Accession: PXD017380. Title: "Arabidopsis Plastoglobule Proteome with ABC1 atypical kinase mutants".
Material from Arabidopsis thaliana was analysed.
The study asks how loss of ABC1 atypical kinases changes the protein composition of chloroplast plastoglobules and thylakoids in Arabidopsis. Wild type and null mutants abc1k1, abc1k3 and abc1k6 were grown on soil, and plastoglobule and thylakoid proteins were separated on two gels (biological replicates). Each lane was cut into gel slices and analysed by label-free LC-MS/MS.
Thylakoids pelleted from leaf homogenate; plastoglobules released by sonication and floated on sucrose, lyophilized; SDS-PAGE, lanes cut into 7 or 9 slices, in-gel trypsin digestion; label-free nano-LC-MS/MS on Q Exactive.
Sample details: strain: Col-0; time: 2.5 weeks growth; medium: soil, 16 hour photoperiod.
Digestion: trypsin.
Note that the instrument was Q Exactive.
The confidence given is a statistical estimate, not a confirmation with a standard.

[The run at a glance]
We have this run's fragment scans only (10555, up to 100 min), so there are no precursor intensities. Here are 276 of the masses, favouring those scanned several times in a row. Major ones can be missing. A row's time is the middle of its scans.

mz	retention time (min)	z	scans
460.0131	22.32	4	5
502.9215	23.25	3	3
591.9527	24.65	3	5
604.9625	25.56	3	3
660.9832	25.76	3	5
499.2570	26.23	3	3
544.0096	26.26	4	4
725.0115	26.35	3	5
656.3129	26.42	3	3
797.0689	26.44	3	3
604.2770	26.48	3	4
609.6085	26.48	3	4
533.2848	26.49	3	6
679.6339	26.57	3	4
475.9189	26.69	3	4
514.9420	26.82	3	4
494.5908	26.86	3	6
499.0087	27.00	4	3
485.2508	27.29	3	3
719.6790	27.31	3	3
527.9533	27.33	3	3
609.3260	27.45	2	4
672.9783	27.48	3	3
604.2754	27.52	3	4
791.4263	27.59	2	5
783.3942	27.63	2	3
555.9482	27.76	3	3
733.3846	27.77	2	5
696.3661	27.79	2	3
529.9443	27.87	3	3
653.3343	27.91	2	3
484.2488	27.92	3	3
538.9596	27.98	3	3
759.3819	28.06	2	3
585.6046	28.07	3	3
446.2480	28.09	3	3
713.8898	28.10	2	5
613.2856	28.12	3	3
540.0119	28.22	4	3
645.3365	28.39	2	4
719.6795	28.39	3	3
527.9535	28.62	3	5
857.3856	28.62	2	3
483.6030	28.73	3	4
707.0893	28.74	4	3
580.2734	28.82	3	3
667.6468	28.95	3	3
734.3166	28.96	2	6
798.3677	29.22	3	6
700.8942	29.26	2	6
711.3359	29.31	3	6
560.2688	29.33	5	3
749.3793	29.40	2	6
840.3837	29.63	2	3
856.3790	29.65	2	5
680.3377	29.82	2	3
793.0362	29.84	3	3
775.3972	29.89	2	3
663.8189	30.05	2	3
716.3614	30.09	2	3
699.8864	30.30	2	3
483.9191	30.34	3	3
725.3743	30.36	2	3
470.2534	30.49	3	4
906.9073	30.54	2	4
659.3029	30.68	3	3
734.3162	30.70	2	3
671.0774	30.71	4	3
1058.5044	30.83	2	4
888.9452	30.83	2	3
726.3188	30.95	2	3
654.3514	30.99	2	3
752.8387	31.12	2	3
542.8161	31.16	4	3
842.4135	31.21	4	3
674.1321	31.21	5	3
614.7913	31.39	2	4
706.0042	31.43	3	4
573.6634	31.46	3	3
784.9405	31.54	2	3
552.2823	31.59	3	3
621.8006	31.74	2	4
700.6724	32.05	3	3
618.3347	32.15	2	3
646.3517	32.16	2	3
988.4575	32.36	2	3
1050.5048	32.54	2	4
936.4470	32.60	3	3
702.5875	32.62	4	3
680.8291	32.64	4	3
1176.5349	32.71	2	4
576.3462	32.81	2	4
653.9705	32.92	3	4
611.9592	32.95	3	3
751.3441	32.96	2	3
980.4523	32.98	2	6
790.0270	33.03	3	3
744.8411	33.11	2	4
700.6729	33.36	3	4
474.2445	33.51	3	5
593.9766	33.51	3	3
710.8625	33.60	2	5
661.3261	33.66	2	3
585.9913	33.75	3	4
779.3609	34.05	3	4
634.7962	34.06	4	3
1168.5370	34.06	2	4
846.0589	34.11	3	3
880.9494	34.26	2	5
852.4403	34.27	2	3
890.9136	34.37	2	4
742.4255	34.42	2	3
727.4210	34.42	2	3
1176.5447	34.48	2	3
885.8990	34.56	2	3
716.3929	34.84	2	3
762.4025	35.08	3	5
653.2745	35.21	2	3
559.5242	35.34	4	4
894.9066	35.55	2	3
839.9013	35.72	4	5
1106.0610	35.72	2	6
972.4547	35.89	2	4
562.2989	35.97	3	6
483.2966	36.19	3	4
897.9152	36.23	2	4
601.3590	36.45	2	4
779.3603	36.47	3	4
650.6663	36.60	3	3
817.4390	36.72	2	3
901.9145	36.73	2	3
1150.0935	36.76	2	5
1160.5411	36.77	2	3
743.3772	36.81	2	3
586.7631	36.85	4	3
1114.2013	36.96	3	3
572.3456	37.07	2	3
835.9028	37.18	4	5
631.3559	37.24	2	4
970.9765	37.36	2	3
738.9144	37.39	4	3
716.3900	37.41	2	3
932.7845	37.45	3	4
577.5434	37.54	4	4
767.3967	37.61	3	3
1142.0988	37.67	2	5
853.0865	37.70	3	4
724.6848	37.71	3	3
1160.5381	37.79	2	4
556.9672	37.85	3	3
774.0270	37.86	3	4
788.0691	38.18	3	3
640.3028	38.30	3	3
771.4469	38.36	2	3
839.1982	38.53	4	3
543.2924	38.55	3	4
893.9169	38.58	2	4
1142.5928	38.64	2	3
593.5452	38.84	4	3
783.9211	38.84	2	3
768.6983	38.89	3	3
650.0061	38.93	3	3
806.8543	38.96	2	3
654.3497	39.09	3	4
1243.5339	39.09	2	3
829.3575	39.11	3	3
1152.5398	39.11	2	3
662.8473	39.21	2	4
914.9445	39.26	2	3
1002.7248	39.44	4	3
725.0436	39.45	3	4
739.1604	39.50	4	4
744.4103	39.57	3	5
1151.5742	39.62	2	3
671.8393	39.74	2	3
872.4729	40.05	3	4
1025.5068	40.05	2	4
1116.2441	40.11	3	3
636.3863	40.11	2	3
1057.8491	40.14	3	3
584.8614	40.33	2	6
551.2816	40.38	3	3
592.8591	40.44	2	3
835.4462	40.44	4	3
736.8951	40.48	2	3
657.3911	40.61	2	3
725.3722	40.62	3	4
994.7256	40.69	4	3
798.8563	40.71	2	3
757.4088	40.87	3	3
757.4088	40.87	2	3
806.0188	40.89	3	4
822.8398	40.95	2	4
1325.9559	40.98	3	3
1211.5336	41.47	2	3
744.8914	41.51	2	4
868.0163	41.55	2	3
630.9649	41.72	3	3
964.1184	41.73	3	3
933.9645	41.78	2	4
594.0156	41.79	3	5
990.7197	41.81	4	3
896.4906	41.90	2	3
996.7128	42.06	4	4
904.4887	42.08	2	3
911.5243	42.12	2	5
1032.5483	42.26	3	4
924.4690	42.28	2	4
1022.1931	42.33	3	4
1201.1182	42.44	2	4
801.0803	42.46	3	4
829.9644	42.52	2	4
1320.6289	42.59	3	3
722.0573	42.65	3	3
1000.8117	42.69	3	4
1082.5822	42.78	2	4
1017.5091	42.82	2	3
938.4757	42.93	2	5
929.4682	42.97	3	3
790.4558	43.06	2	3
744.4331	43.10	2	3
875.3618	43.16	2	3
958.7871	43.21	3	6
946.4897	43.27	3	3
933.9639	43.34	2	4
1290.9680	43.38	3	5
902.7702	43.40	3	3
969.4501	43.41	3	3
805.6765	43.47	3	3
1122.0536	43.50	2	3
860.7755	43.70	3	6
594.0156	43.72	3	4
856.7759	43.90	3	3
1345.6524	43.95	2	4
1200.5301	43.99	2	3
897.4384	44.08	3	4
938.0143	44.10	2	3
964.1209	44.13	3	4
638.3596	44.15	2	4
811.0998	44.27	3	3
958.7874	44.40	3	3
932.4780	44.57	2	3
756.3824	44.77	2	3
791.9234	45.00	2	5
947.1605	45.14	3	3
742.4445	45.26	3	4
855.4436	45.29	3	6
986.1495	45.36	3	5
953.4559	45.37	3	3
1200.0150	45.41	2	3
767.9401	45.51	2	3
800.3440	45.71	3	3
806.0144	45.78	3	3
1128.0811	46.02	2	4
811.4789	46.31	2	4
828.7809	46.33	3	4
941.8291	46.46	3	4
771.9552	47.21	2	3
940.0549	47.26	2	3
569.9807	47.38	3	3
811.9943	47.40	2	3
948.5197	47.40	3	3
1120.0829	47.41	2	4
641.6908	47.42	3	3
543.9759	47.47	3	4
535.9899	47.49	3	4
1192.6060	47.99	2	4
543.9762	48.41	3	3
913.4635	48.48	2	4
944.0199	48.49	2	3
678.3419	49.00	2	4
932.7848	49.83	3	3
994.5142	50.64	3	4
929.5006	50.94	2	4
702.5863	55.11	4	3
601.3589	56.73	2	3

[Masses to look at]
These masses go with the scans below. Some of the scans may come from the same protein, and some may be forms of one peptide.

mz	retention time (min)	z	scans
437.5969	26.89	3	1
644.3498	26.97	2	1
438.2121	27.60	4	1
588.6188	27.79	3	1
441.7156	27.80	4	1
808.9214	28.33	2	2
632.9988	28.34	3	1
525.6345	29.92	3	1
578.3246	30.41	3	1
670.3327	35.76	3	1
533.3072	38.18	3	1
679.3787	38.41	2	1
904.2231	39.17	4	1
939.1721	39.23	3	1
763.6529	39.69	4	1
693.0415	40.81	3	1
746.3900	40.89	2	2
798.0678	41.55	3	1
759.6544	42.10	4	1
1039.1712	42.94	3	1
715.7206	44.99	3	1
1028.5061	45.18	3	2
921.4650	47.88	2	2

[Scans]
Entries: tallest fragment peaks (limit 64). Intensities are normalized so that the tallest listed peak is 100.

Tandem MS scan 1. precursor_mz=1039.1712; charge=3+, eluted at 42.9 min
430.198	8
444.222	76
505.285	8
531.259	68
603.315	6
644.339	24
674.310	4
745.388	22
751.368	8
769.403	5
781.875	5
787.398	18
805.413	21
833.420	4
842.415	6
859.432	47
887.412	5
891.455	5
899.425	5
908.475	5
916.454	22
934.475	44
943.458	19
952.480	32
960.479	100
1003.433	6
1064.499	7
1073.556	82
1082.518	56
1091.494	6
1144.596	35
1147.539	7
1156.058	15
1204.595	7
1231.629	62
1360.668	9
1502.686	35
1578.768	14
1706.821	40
Peptide call: TTSGTPFLFPTTGTGAW[+31.9898]ESALTNTLSPGDR [0.40]; or something unlisted [0.60]
From: Serine--glyoxylate aminotransferase (AGT1, Q56YA5), if the peptide is right
Fragment matches: 444.222: y4, 531.259: y5, 644.339: y6, 745.388: y7, 859.432: y8, 960.479: y9, 1073.556: y10, 1144.596: y11, 1231.629: y12, 1360.668: y13, 1578.768: y14, 1706.821: y16, 1082.518: y21(2+), 1156.058: y22(2+), 805.413: b8, 952.480: b9, 842.415: y8-17, 943.458: y9-17, 1147.539: y22-17(2+), 430.198: b5-18, 674.310: b7-18, 787.398: b8-18, 934.475: b9-18, 505.285: internal-PFLF

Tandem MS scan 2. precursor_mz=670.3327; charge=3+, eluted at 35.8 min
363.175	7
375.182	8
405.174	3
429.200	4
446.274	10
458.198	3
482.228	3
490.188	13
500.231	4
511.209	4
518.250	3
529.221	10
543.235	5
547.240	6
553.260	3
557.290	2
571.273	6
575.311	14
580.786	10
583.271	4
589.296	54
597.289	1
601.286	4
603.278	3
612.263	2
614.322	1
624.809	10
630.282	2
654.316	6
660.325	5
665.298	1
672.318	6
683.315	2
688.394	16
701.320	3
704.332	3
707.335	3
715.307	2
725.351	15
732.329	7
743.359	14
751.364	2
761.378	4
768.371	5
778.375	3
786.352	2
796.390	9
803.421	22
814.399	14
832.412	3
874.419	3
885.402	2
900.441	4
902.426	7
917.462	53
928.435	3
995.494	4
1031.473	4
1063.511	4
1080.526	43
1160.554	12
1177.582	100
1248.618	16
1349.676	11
Peptide call: AATSDTLTAPYNDLEAVEK [0.99]
From: Glutamate-1-semialdehyde 2,1-aminomutase 1, chloroplastic (GSA1, P42799)
Fragment matches: 575.311: y5, 688.394: y6, 803.421: y7, 917.462: y8, 1080.526: y9, 1177.582: y10, 589.296: y10(2+), 1248.618: y11, 624.809: y11(2+), 1349.676: y12, 547.240: b6, 660.325: b7, 761.378: b8, 832.412: b9, 557.290: y5-18, 900.441: y8-17, 1063.511: y9-17, 1160.554: y10-17, 580.786: y10-17(2+), 874.419: y16-18(2+), 743.359: b8-18, 814.399: b9-18, 429.200: internal-DLEA, 603.278: internal-PYNDL, 732.329: internal-PYNDLE

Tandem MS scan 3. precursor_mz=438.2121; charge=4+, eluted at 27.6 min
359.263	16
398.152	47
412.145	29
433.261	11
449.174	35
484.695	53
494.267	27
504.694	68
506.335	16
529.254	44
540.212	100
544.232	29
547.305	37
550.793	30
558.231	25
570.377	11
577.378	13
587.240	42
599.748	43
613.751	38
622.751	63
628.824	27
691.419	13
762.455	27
Peptide call: FEGC[+57.0215]YHGHANAFLVK [0.99]
From: Glutamate-1-semialdehyde 2,1-aminomutase 1, chloroplastic (GSA1, P42799)
Fragment matches: 359.263: y3, 506.335: y4, 577.378: y5, 691.419: y6, 762.455: y7, 547.305: y10(2+), 628.824: y11(2+), 587.240: b10(2+), 622.751: b11(2+), 613.751: b11-18(2+)

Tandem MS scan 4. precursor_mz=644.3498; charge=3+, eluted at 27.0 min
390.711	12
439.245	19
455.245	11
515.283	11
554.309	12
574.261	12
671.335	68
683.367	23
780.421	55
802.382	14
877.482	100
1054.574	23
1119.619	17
Peptide call: SVKVQQQQQPPPAWPGR [0.90]
From: 1-deoxy-D-xylulose 5-phosphate reductoisomerase, chloroplastic (DXR, Q9XFS9)
Fragment matches: 515.283: y4, 683.367: y6, 780.421: y7, 390.711: y7(2+), 877.482: y8, 439.245: y8(2+), 1054.574: b9, 455.245: b8-17(2+)

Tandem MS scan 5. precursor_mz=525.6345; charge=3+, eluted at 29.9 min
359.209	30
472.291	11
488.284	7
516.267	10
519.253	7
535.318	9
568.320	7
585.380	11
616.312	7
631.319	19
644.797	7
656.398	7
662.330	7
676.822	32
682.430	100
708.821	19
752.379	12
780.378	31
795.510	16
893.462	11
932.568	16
Peptide call: TYLQHHIPLIPSR [0.99]
From: Serine--glyoxylate aminotransferase (AGT1, Q56YA5)
Fragment matches: 359.209: y3, 472.291: y4, 585.380: y5, 682.430: y6, 795.510: y7, 932.568: y8, 535.318: y9(2+), 780.378: b6, 893.462: b7, 516.267: internal-LQHH

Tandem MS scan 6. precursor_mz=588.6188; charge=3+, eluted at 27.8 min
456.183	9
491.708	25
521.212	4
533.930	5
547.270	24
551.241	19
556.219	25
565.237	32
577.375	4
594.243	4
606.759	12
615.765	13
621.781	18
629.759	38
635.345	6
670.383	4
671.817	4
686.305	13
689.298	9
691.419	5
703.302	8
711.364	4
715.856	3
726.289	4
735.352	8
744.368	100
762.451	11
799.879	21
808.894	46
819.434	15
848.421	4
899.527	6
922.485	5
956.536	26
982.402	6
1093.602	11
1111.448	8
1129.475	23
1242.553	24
Against scan 3, the neutral mass is about 14.02 Da heavier. Recurring here: that scan's y5, y6 and y7. Shifted by that mass, divided by the ion's charge: that scan's b10(2+) to 594.243, b11(2+) to 629.759.
Peptide call: FEGC[+71.0371]YHGHANAFLVK [0.75]; or something unlisted [0.25]
From: Glutamate-1-semialdehyde 2,1-aminomutase 1, chloroplastic (GSA1, P42799), if the peptide is right
Fragment matches: 577.375: y5, 691.419: y6, 762.451: y7, 899.527: y8, 956.536: y9, 1093.602: y10, 715.856: y12(2+), 744.368: y13(2+), 808.894: y14(2+), 594.243: b10(2+), 629.759: b11(2+), 703.302: b12(2+), 799.879: y14-18(2+)

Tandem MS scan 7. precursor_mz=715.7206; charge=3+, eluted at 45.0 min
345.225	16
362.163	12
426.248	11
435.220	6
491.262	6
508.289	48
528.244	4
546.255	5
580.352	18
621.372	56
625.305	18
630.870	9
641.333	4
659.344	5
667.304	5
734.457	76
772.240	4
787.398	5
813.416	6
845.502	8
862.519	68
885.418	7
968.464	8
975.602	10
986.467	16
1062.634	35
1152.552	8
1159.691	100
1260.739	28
Peptide call: LGTYW[+3.9949]PYTPSIQLLYGLR [0.85]; or something unlisted [0.15]
From: Serine--glyoxylate aminotransferase (AGT1, Q56YA5)
Fragment matches: 345.225: y3, 508.289: y4, 621.372: y5, 734.457: y6, 862.519: y7, 975.602: y8, 1062.634: y9, 1159.691: y10, 580.352: y10(2+), 1260.739: y11, 630.870: y11(2+), 435.220: b4, 625.305: b5, 885.418: b7, 986.467: b8, 491.262: y4-17, 845.502: y7-17, 968.464: b8-18, 1152.552: b10-18, 546.255: internal-PYTPS, 659.344: internal-PYTPSI

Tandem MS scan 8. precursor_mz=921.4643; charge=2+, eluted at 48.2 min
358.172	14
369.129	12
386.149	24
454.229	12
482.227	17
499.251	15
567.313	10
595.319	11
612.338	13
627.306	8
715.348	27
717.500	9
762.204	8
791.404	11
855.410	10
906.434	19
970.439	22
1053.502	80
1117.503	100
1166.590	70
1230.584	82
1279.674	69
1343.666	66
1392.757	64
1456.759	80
Peptide call: DNGVLLIFDEVM[+15.9949]TGFR [0.90]
From: Glutamate-1-semialdehyde 2,1-aminomutase 1, chloroplastic (GSA1, P42799)
Fragment matches: 855.410: y7, 970.439: y8, 1117.503: y9, 1230.584: y10, 1343.666: y11, 1456.759: y12, 499.251: b5, 612.338: b6, 791.404: y7-64, 906.434: y8-64, 1053.502: y9-64, 1166.590: y10-64, 1279.674: y11-64, 1392.757: y12-64, 482.227: b5-17, 595.319: b6-17

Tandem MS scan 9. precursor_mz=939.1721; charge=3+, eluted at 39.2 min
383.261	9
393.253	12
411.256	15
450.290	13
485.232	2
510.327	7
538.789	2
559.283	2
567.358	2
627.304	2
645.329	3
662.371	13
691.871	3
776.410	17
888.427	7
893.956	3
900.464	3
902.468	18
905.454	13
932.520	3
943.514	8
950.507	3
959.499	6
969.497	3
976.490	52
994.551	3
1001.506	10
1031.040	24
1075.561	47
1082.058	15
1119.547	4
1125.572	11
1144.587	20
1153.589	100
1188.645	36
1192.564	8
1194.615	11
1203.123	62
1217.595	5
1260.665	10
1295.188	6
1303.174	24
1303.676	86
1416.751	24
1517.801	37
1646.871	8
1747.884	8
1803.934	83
Peptide call: PISIVGSTGSIGTQTLDIVAENPDKFR [0.99]
From: 1-deoxy-D-xylulose 5-phosphate reductoisomerase, chloroplastic (DXR, Q9XFS9)
Fragment matches: 450.290: y3, 662.371: y5, 776.410: y6, 905.454: y7, 976.490: y8, 1075.561: y9, 1188.645: y10, 1303.676: y11, 1416.751: y12, 1517.801: y13, 1803.934: y16, 902.468: y16(2+), 1031.040: y19(2+), 1153.589: y22(2+), 1203.123: y23(2+), 1303.174: y25(2+), 411.256: b4, 510.327: b5, 567.358: b6, 888.427: y7-17, 893.956: y16-17(2+), 950.507: y17-17(2+), 1144.587: y22-18(2+), 1194.615: y23-17(2+), 393.253: b4-18, 994.551: b11-18

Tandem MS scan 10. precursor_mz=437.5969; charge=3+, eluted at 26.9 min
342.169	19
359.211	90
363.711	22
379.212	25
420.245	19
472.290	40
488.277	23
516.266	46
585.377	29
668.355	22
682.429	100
Against scan 5, this peptide measures about 264.11 Da lighter. Shared peaks include that scan's y3, y4, y5 and y6. Shifted by that mass: that scan's b6 to 516.266 (b4 here).
Peptide call: LQHHIPLIPSR [0.99]
From: Serine--glyoxylate aminotransferase (AGT1, Q56YA5)
Fragment matches: 359.211: y3, 472.290: y4, 585.377: y5, 682.429: y6, 379.212: b3, 516.266: b4, 363.711: b6(2+), 420.245: b7(2+), 488.277: a4

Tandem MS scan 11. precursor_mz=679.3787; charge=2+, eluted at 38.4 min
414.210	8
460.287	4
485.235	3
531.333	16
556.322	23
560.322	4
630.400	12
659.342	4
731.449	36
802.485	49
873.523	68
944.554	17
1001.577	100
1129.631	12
Peptide call: DLQGAAATVATALR [0.99]
From: Histidine--tRNA ligase, chloroplastic/mitochondrial (At3g46100, O82413)
Fragment matches: 460.287: y4, 531.333: y5, 630.400: y6, 731.449: y7, 802.485: y8, 873.523: y9, 944.554: y10, 1001.577: y11, 1129.631: y12, 485.235: b5, 556.322: y12-18(2+)

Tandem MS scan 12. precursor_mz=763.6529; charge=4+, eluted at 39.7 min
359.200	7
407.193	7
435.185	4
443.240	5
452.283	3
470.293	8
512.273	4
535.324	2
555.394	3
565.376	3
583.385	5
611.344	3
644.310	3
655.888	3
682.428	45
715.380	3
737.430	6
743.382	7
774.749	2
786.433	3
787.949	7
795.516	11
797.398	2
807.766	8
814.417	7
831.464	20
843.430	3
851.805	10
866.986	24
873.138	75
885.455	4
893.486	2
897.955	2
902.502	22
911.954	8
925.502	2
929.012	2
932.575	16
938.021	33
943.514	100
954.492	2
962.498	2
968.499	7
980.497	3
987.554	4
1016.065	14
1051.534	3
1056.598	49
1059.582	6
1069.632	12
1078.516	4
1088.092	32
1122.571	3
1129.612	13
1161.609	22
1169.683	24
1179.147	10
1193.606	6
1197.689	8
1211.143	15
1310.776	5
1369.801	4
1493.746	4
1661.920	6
Relative to scan 5, this peptide measures about 1476.70 Da heavier. Recurring here: scan 5's y6, y7, y8 and y9(2+).
Peptide call: DVGYPVVM[+15.9949]GSGVAAASTYLQHHIPLIPSR [0.99]
From: Serine--glyoxylate aminotransferase (AGT1, Q56YA5)
Fragment matches: 682.428: y6, 795.516: y7, 932.575: y8, 1069.632: y9, 535.324: y9(2+), 1197.689: y10, 1310.776: y11, 655.888: y11(2+), 737.430: y12(2+), 787.949: y13(2+), 1661.920: y14, 831.464: y14(2+), 866.986: y15(2+), 902.502: y16(2+), 938.021: y17(2+), 987.554: y18(2+), 1016.065: y19(2+), 1059.582: y20(2+), 1088.092: y21(2+), 1161.609: y22(2+), 774.749: y22(3+), 1211.143: y23(2+), 807.766: y23(3+), 873.138: y25(3+), 435.185: b4, 929.012: y17-18(2+), 1129.612: y22-64(2+), 1179.147: y23-64(2+), 407.193: a4
Probably mixed in: GVSLLLPTDVVVADK, 2+, precursor 763.45. Ions: 583.385: b6, 943.514: y9, 1056.598: y10, 1169.683: y11, 1369.801: y13

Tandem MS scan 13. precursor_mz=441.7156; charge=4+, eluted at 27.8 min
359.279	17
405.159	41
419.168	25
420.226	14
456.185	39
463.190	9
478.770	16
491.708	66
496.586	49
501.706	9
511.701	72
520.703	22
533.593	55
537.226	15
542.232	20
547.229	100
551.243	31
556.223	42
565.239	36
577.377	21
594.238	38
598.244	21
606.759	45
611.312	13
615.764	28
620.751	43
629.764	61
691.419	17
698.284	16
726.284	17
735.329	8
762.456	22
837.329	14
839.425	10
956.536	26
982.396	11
Peptide call: FE[+14.0157]GC[+57.0215]YHGHANAFLVK [0.35]; or something unlisted [0.65]
From: Glutamate-1-semialdehyde 2,1-aminomutase 1, chloroplastic (GSA1, P42799), if the peptide is right
Fragment matches: 577.377: y5, 691.419: y6, 762.456: y7, 956.536: y9, 478.770: y9(2+), 501.706: b8(2+), 537.226: b9(2+), 594.238: b10(2+), 629.764: b11(2+), 620.751: b11-18(2+)

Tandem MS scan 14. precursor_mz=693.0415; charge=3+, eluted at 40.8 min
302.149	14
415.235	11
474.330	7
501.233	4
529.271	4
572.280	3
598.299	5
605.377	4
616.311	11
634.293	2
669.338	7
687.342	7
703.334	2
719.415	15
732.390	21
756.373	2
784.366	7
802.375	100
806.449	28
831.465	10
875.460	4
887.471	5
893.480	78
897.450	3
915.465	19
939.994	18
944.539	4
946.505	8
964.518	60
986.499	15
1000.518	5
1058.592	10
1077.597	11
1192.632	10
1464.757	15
Peptide call: VVPGFLGGSADLASSNMTLLK [0.99]
From: Transketolase-1, chloroplastic (TKL-1, Q8RWV0)
Fragment matches: 474.330: y4, 605.377: y5, 719.415: y6, 806.449: y7, 893.480: y8, 964.518: y9, 1077.597: y10, 1192.632: y11, 1464.757: y15, 939.994: y19(2+), 1000.518: b11, 875.460: y8-18, 946.505: y9-18, 415.235: internal-PGFL

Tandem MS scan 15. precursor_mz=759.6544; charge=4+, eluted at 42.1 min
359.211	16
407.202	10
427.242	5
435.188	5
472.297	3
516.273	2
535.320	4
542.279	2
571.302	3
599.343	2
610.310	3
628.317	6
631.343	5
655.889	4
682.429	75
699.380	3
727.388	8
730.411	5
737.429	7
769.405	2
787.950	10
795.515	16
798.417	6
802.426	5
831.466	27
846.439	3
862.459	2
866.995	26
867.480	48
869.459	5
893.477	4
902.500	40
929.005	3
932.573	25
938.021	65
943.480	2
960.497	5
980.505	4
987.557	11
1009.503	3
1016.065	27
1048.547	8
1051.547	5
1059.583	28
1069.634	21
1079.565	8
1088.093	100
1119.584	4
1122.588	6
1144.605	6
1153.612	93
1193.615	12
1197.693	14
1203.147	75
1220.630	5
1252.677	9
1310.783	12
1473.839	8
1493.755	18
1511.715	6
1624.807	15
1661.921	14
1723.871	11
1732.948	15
Compared with scan 12, this peptide measures about 15.99 Da lighter. Shared peaks include scan 12's y14, y14(2+), y16(2+), y17(2+), y18(2+), y19(2+), y20(2+) and y21(2+). Shifted by that mass, divided by the ion's charge: that scan's y22(2+) to 1153.612, y22(3+) to 769.405, y23(2+) to 1203.147, y23(3+) to 802.426.
Peptide call: DVGYPVVMGSGVAAASTYLQHHIPLIPSR [0.99]
From: Serine--glyoxylate aminotransferase (AGT1, Q56YA5)
Fragment matches: 682.429: y6, 795.515: y7, 932.573: y8, 1069.634: y9, 535.320: y9(2+), 1197.693: y10, 599.343: y10(2+), 1310.783: y11, 655.889: y11(2+), 1473.839: y12, 737.429: y12(2+), 787.950: y13(2+), 1661.921: y14, 831.466: y14(2+), 1732.948: y15, 902.500: y16(2+), 938.021: y17(2+), 987.557: y18(2+), 1016.065: y19(2+), 1059.583: y20(2+), 1088.093: y21(2+), 1153.612: y22(2+), 769.405: y22(3+), 1203.147: y23(2+), 802.426: y23(3+), 1252.677: y24(2+), 435.188: b4, 929.005: y17-18(2+), 1144.605: y22-18(2+), 427.242: internal-PVVM, 516.273: internal-LQHH, 542.279: internal-YLQH

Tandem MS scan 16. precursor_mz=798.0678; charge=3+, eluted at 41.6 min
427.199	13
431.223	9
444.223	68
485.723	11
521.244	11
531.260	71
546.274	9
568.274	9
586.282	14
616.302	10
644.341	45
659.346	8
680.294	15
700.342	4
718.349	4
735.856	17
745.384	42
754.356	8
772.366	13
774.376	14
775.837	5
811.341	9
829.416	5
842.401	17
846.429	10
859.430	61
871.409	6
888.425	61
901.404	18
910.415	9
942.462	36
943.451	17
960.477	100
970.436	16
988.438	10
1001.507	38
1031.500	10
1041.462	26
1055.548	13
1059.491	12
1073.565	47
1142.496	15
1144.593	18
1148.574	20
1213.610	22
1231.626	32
Peptide call: LFPTTGTGAWESALTNTLSPGDR [0.99]
From: Serine--glyoxylate aminotransferase (AGT1, Q56YA5)
Fragment matches: 444.223: y4, 531.260: y5, 644.341: y6, 745.384: y7, 859.430: y8, 960.477: y9, 1073.565: y10, 1144.593: y11, 1231.626: y12, 888.425: y17(2+), 846.429: b9, 427.199: y4-17, 842.401: y8-17, 942.462: y9-18, 943.451: y9-17, 1055.548: y10-18, 1213.610: y12-18

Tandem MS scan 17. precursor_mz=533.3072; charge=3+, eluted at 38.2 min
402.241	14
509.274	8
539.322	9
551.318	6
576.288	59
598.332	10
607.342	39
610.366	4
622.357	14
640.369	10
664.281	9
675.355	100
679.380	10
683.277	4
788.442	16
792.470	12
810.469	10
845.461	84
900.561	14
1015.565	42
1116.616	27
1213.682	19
Peptide call: ALSLPTGLGIVC[+71.0371]ASPK [0.70]; or something unlisted [0.30]
From: Serine--glyoxylate aminotransferase (AGT1, Q56YA5), if the peptide is right
Fragment matches: 402.241: y4, 576.288: y5, 675.355: y6, 788.442: y7, 845.461: y8, 1015.565: y10, 1116.616: y11, 1213.682: y12, 607.342: y12(2+), 640.369: b7, 810.469: b9, 598.332: y12-18(2+), 622.357: b7-18, 792.470: b9-18, 539.322: internal-PTGLGI

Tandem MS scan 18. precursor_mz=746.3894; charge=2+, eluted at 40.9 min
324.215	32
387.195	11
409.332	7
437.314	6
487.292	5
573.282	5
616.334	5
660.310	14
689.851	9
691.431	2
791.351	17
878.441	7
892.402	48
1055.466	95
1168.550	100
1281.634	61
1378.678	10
Peptide call: LPILYTMSWPDR [0.99]
From: 1-deoxy-D-xylulose 5-phosphate reductoisomerase, chloroplastic (DXR, Q9XFS9)
Fragment matches: 387.195: y3, 573.282: y4, 660.310: y5, 791.351: y6, 892.402: y7, 1055.466: y8, 1168.550: y9, 1281.634: y10, 1378.678: y11, 689.851: y11(2+), 437.314: b4, 487.292: internal-PILY

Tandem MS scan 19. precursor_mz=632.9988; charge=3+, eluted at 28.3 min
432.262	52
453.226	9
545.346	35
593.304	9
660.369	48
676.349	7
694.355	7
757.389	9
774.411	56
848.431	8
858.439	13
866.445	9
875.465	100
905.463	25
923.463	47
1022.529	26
Peptide call: IVHNETATGVTNDISAVR [0.99]
From: Serine--glyoxylate aminotransferase (AGT1, Q56YA5)
Fragment matches: 432.262: y4, 545.346: y5, 660.369: y6, 774.411: y7, 875.465: y8, 593.304: b5, 694.355: b6, 866.445: b8, 923.463: b9, 1022.529: b10, 757.389: y7-17, 858.439: y8-17, 676.349: b6-18, 848.431: b8-18, 905.463: b9-18, 453.226: b9-18(2+)

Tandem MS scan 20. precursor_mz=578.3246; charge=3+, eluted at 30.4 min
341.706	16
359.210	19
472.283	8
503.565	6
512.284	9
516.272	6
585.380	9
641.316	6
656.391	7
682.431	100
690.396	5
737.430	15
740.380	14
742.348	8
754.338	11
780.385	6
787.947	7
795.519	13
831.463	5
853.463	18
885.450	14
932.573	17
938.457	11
Compared with scan 5, this peptide measures about 158.07 Da heavier. Shared peaks include scan 5's y3, y4, y5, y6, y7 and y8. Shifted by that mass: that scan's b6 to 938.457 (b8 here).
Peptide call: ASTYLQHHIPLIPSR [0.99]
From: Serine--glyoxylate aminotransferase (AGT1, Q56YA5)
Fragment matches: 359.210: y3, 472.283: y4, 585.380: y5, 682.431: y6, 795.519: y7, 932.573: y8, 737.430: y12(2+), 787.947: y13(2+), 831.463: y14(2+), 938.457: b8, 516.272: internal-LQHH

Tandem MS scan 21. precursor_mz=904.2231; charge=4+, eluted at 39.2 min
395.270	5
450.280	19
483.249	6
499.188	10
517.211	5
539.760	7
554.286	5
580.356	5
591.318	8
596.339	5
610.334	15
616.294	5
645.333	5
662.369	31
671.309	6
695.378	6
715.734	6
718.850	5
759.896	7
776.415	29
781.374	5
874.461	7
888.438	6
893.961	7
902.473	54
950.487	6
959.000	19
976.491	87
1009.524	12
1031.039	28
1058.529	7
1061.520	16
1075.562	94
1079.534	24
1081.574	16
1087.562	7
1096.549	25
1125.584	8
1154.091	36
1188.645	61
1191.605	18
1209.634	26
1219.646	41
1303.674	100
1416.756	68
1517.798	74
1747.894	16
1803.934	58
Against scan 9, this peptide measures about 798.37 Da heavier. The peaks in common include that scan's y9, y10, y11, y12, y13, y16, y16(2+) and y19(2+). Moved by the same mass: that scan's b4 to 1209.634 (b11 here).
Peptide call: QSWDGPKPISIVGSTGSIGTQTLDIVAENPDKFR [0.99]
From: 1-deoxy-D-xylulose 5-phosphate reductoisomerase, chloroplastic (DXR, Q9XFS9)
Fragment matches: 450.280: y3, 662.369: y5, 776.415: y6, 976.491: y8, 1075.562: y9, 1188.645: y10, 1303.674: y11, 1416.756: y12, 1517.798: y13, 1803.934: y16, 902.473: y16(2+), 1031.039: y19(2+), 1081.574: y20(2+), 517.211: b4, 1009.524: b9, 1096.549: b10, 1209.634: b11, 645.333: y5-17, 888.438: y7-17, 1058.529: y9-17, 893.961: y16-17(2+), 781.374: b7-18, 1079.534: b10-17

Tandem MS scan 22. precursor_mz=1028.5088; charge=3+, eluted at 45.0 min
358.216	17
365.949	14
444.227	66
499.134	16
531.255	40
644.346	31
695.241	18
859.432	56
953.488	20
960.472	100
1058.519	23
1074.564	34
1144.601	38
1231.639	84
Compared with scan 16, this peptide measures about 691.32 Da heavier. The peaks in common include scan 16's y4, y5, y6, y8, y9, y11 and y12.
Peptide call: TTSGTPFLFPTTGTGAWESALTNTLSPGDR [0.60]; or something unlisted [0.40]
From: Serine--glyoxylate aminotransferase (AGT1, Q56YA5), if the peptide is right
Fragment matches: 444.227: y4, 531.255: y5, 644.346: y6, 859.432: y8, 960.472: y9, 1144.601: y11, 1231.639: y12, 358.216: internal-PFL

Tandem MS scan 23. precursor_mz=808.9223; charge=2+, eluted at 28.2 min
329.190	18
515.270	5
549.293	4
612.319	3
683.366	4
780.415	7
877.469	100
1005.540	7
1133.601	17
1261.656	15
Against scan 4, the neutral mass is about 314.20 Da lighter. The peaks in common include that scan's y4, y6, y7 and y8.
Peptide call: VQQQQQPPPAWPGR [0.99]
From: 1-deoxy-D-xylulose 5-phosphate reductoisomerase, chloroplastic (DXR, Q9XFS9)
Fragment matches: 329.190: y3, 515.270: y4, 683.366: y6, 780.415: y7, 877.469: y8, 1005.540: y9, 1133.601: y10, 1261.656: y11, 612.319: b5

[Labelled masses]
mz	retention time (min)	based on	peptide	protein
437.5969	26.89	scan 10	LQHHIPLIPSR	AGT1
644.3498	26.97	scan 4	SVKVQQQQQPPPAWPGR	DXR
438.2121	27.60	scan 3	FEGC[+57.0215]YHGHANAFLVK	GSA1
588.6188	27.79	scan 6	FEGC[+71.0371]YHGHANAFLVK (uncertain)	GSA1, if the peptide is right
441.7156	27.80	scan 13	FE[+14.0157]GC[+57.0215]YHGHANAFLVK (only a guess)	GSA1, if the peptide is right
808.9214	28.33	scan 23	VQQQQQPPPAWPGR	DXR
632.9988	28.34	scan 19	IVHNETATGVTNDISAVR	AGT1
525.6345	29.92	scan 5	TYLQHHIPLIPSR	AGT1
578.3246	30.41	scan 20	ASTYLQHHIPLIPSR	AGT1
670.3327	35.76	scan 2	AATSDTLTAPYNDLEAVEK	GSA1
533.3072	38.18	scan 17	ALSLPTGLGIVC[+71.0371]ASPK (uncertain)	AGT1, if the peptide is right
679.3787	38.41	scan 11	DLQGAAATVATALR	At3g46100
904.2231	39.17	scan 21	QSWDGPKPISIVGSTGSIGTQTLDIVAENPDKFR	DXR
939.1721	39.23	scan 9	PISIVGSTGSIGTQTLDIVAENPDKFR	DXR
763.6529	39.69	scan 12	DVGYPVVM[+15.9949]GSGVAAASTYLQHHIPLIPSR	AGT1
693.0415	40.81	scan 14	VVPGFLGGSADLASSNMTLLK	TKL-1
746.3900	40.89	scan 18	LPILYTMSWPDR	DXR
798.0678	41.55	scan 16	LFPTTGTGAWESALTNTLSPGDR	AGT1
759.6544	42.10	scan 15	DVGYPVVMGSGVAAASTYLQHHIPLIPSR	AGT1
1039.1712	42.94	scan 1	TTSGTPFLFPTTGTGAW[+31.9898]ESALTNTLSPGDR (only a guess)	AGT1, if the peptide is right
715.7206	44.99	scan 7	LGTYW[+3.9949]PYTPSIQLLYGLR	AGT1
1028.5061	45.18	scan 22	TTSGTPFLFPTTGTGAWESALTNTLSPGDR (uncertain)	AGT1, if the peptide is right
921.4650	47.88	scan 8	DNGVLLIFDEVM[+15.9949]TGFR	GSA1

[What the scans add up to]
- Scans 2, 3 and 8: 3 peptides of Glutamate-1-semialdehyde 2,1-aminomutase 1, chloroplastic (GSA1, P42799). These scans cover residues 187-201, 220-238 and 278-293 of its 474 residues. Scans 6 and 13 may belong here too.
- Scans 4, 9, 18, 21 and 23: 5 peptides of 1-deoxy-D-xylulose 5-phosphate reductoisomerase, chloroplastic (DXR, Q9XFS9). These scans cover residues 51-67, 75-108 and 347-358 of its 477 residues.
- Scans 5, 7, 10, 12, 15, 16, 19 and 20: 7 peptides of Serine--glyoxylate aminotransferase (AGT1, Q56YA5). These scans cover residues 64-86, 143-160, 243-260 and 372-400 of its 401 residues. Scans 1, 17 and 22 may belong here too.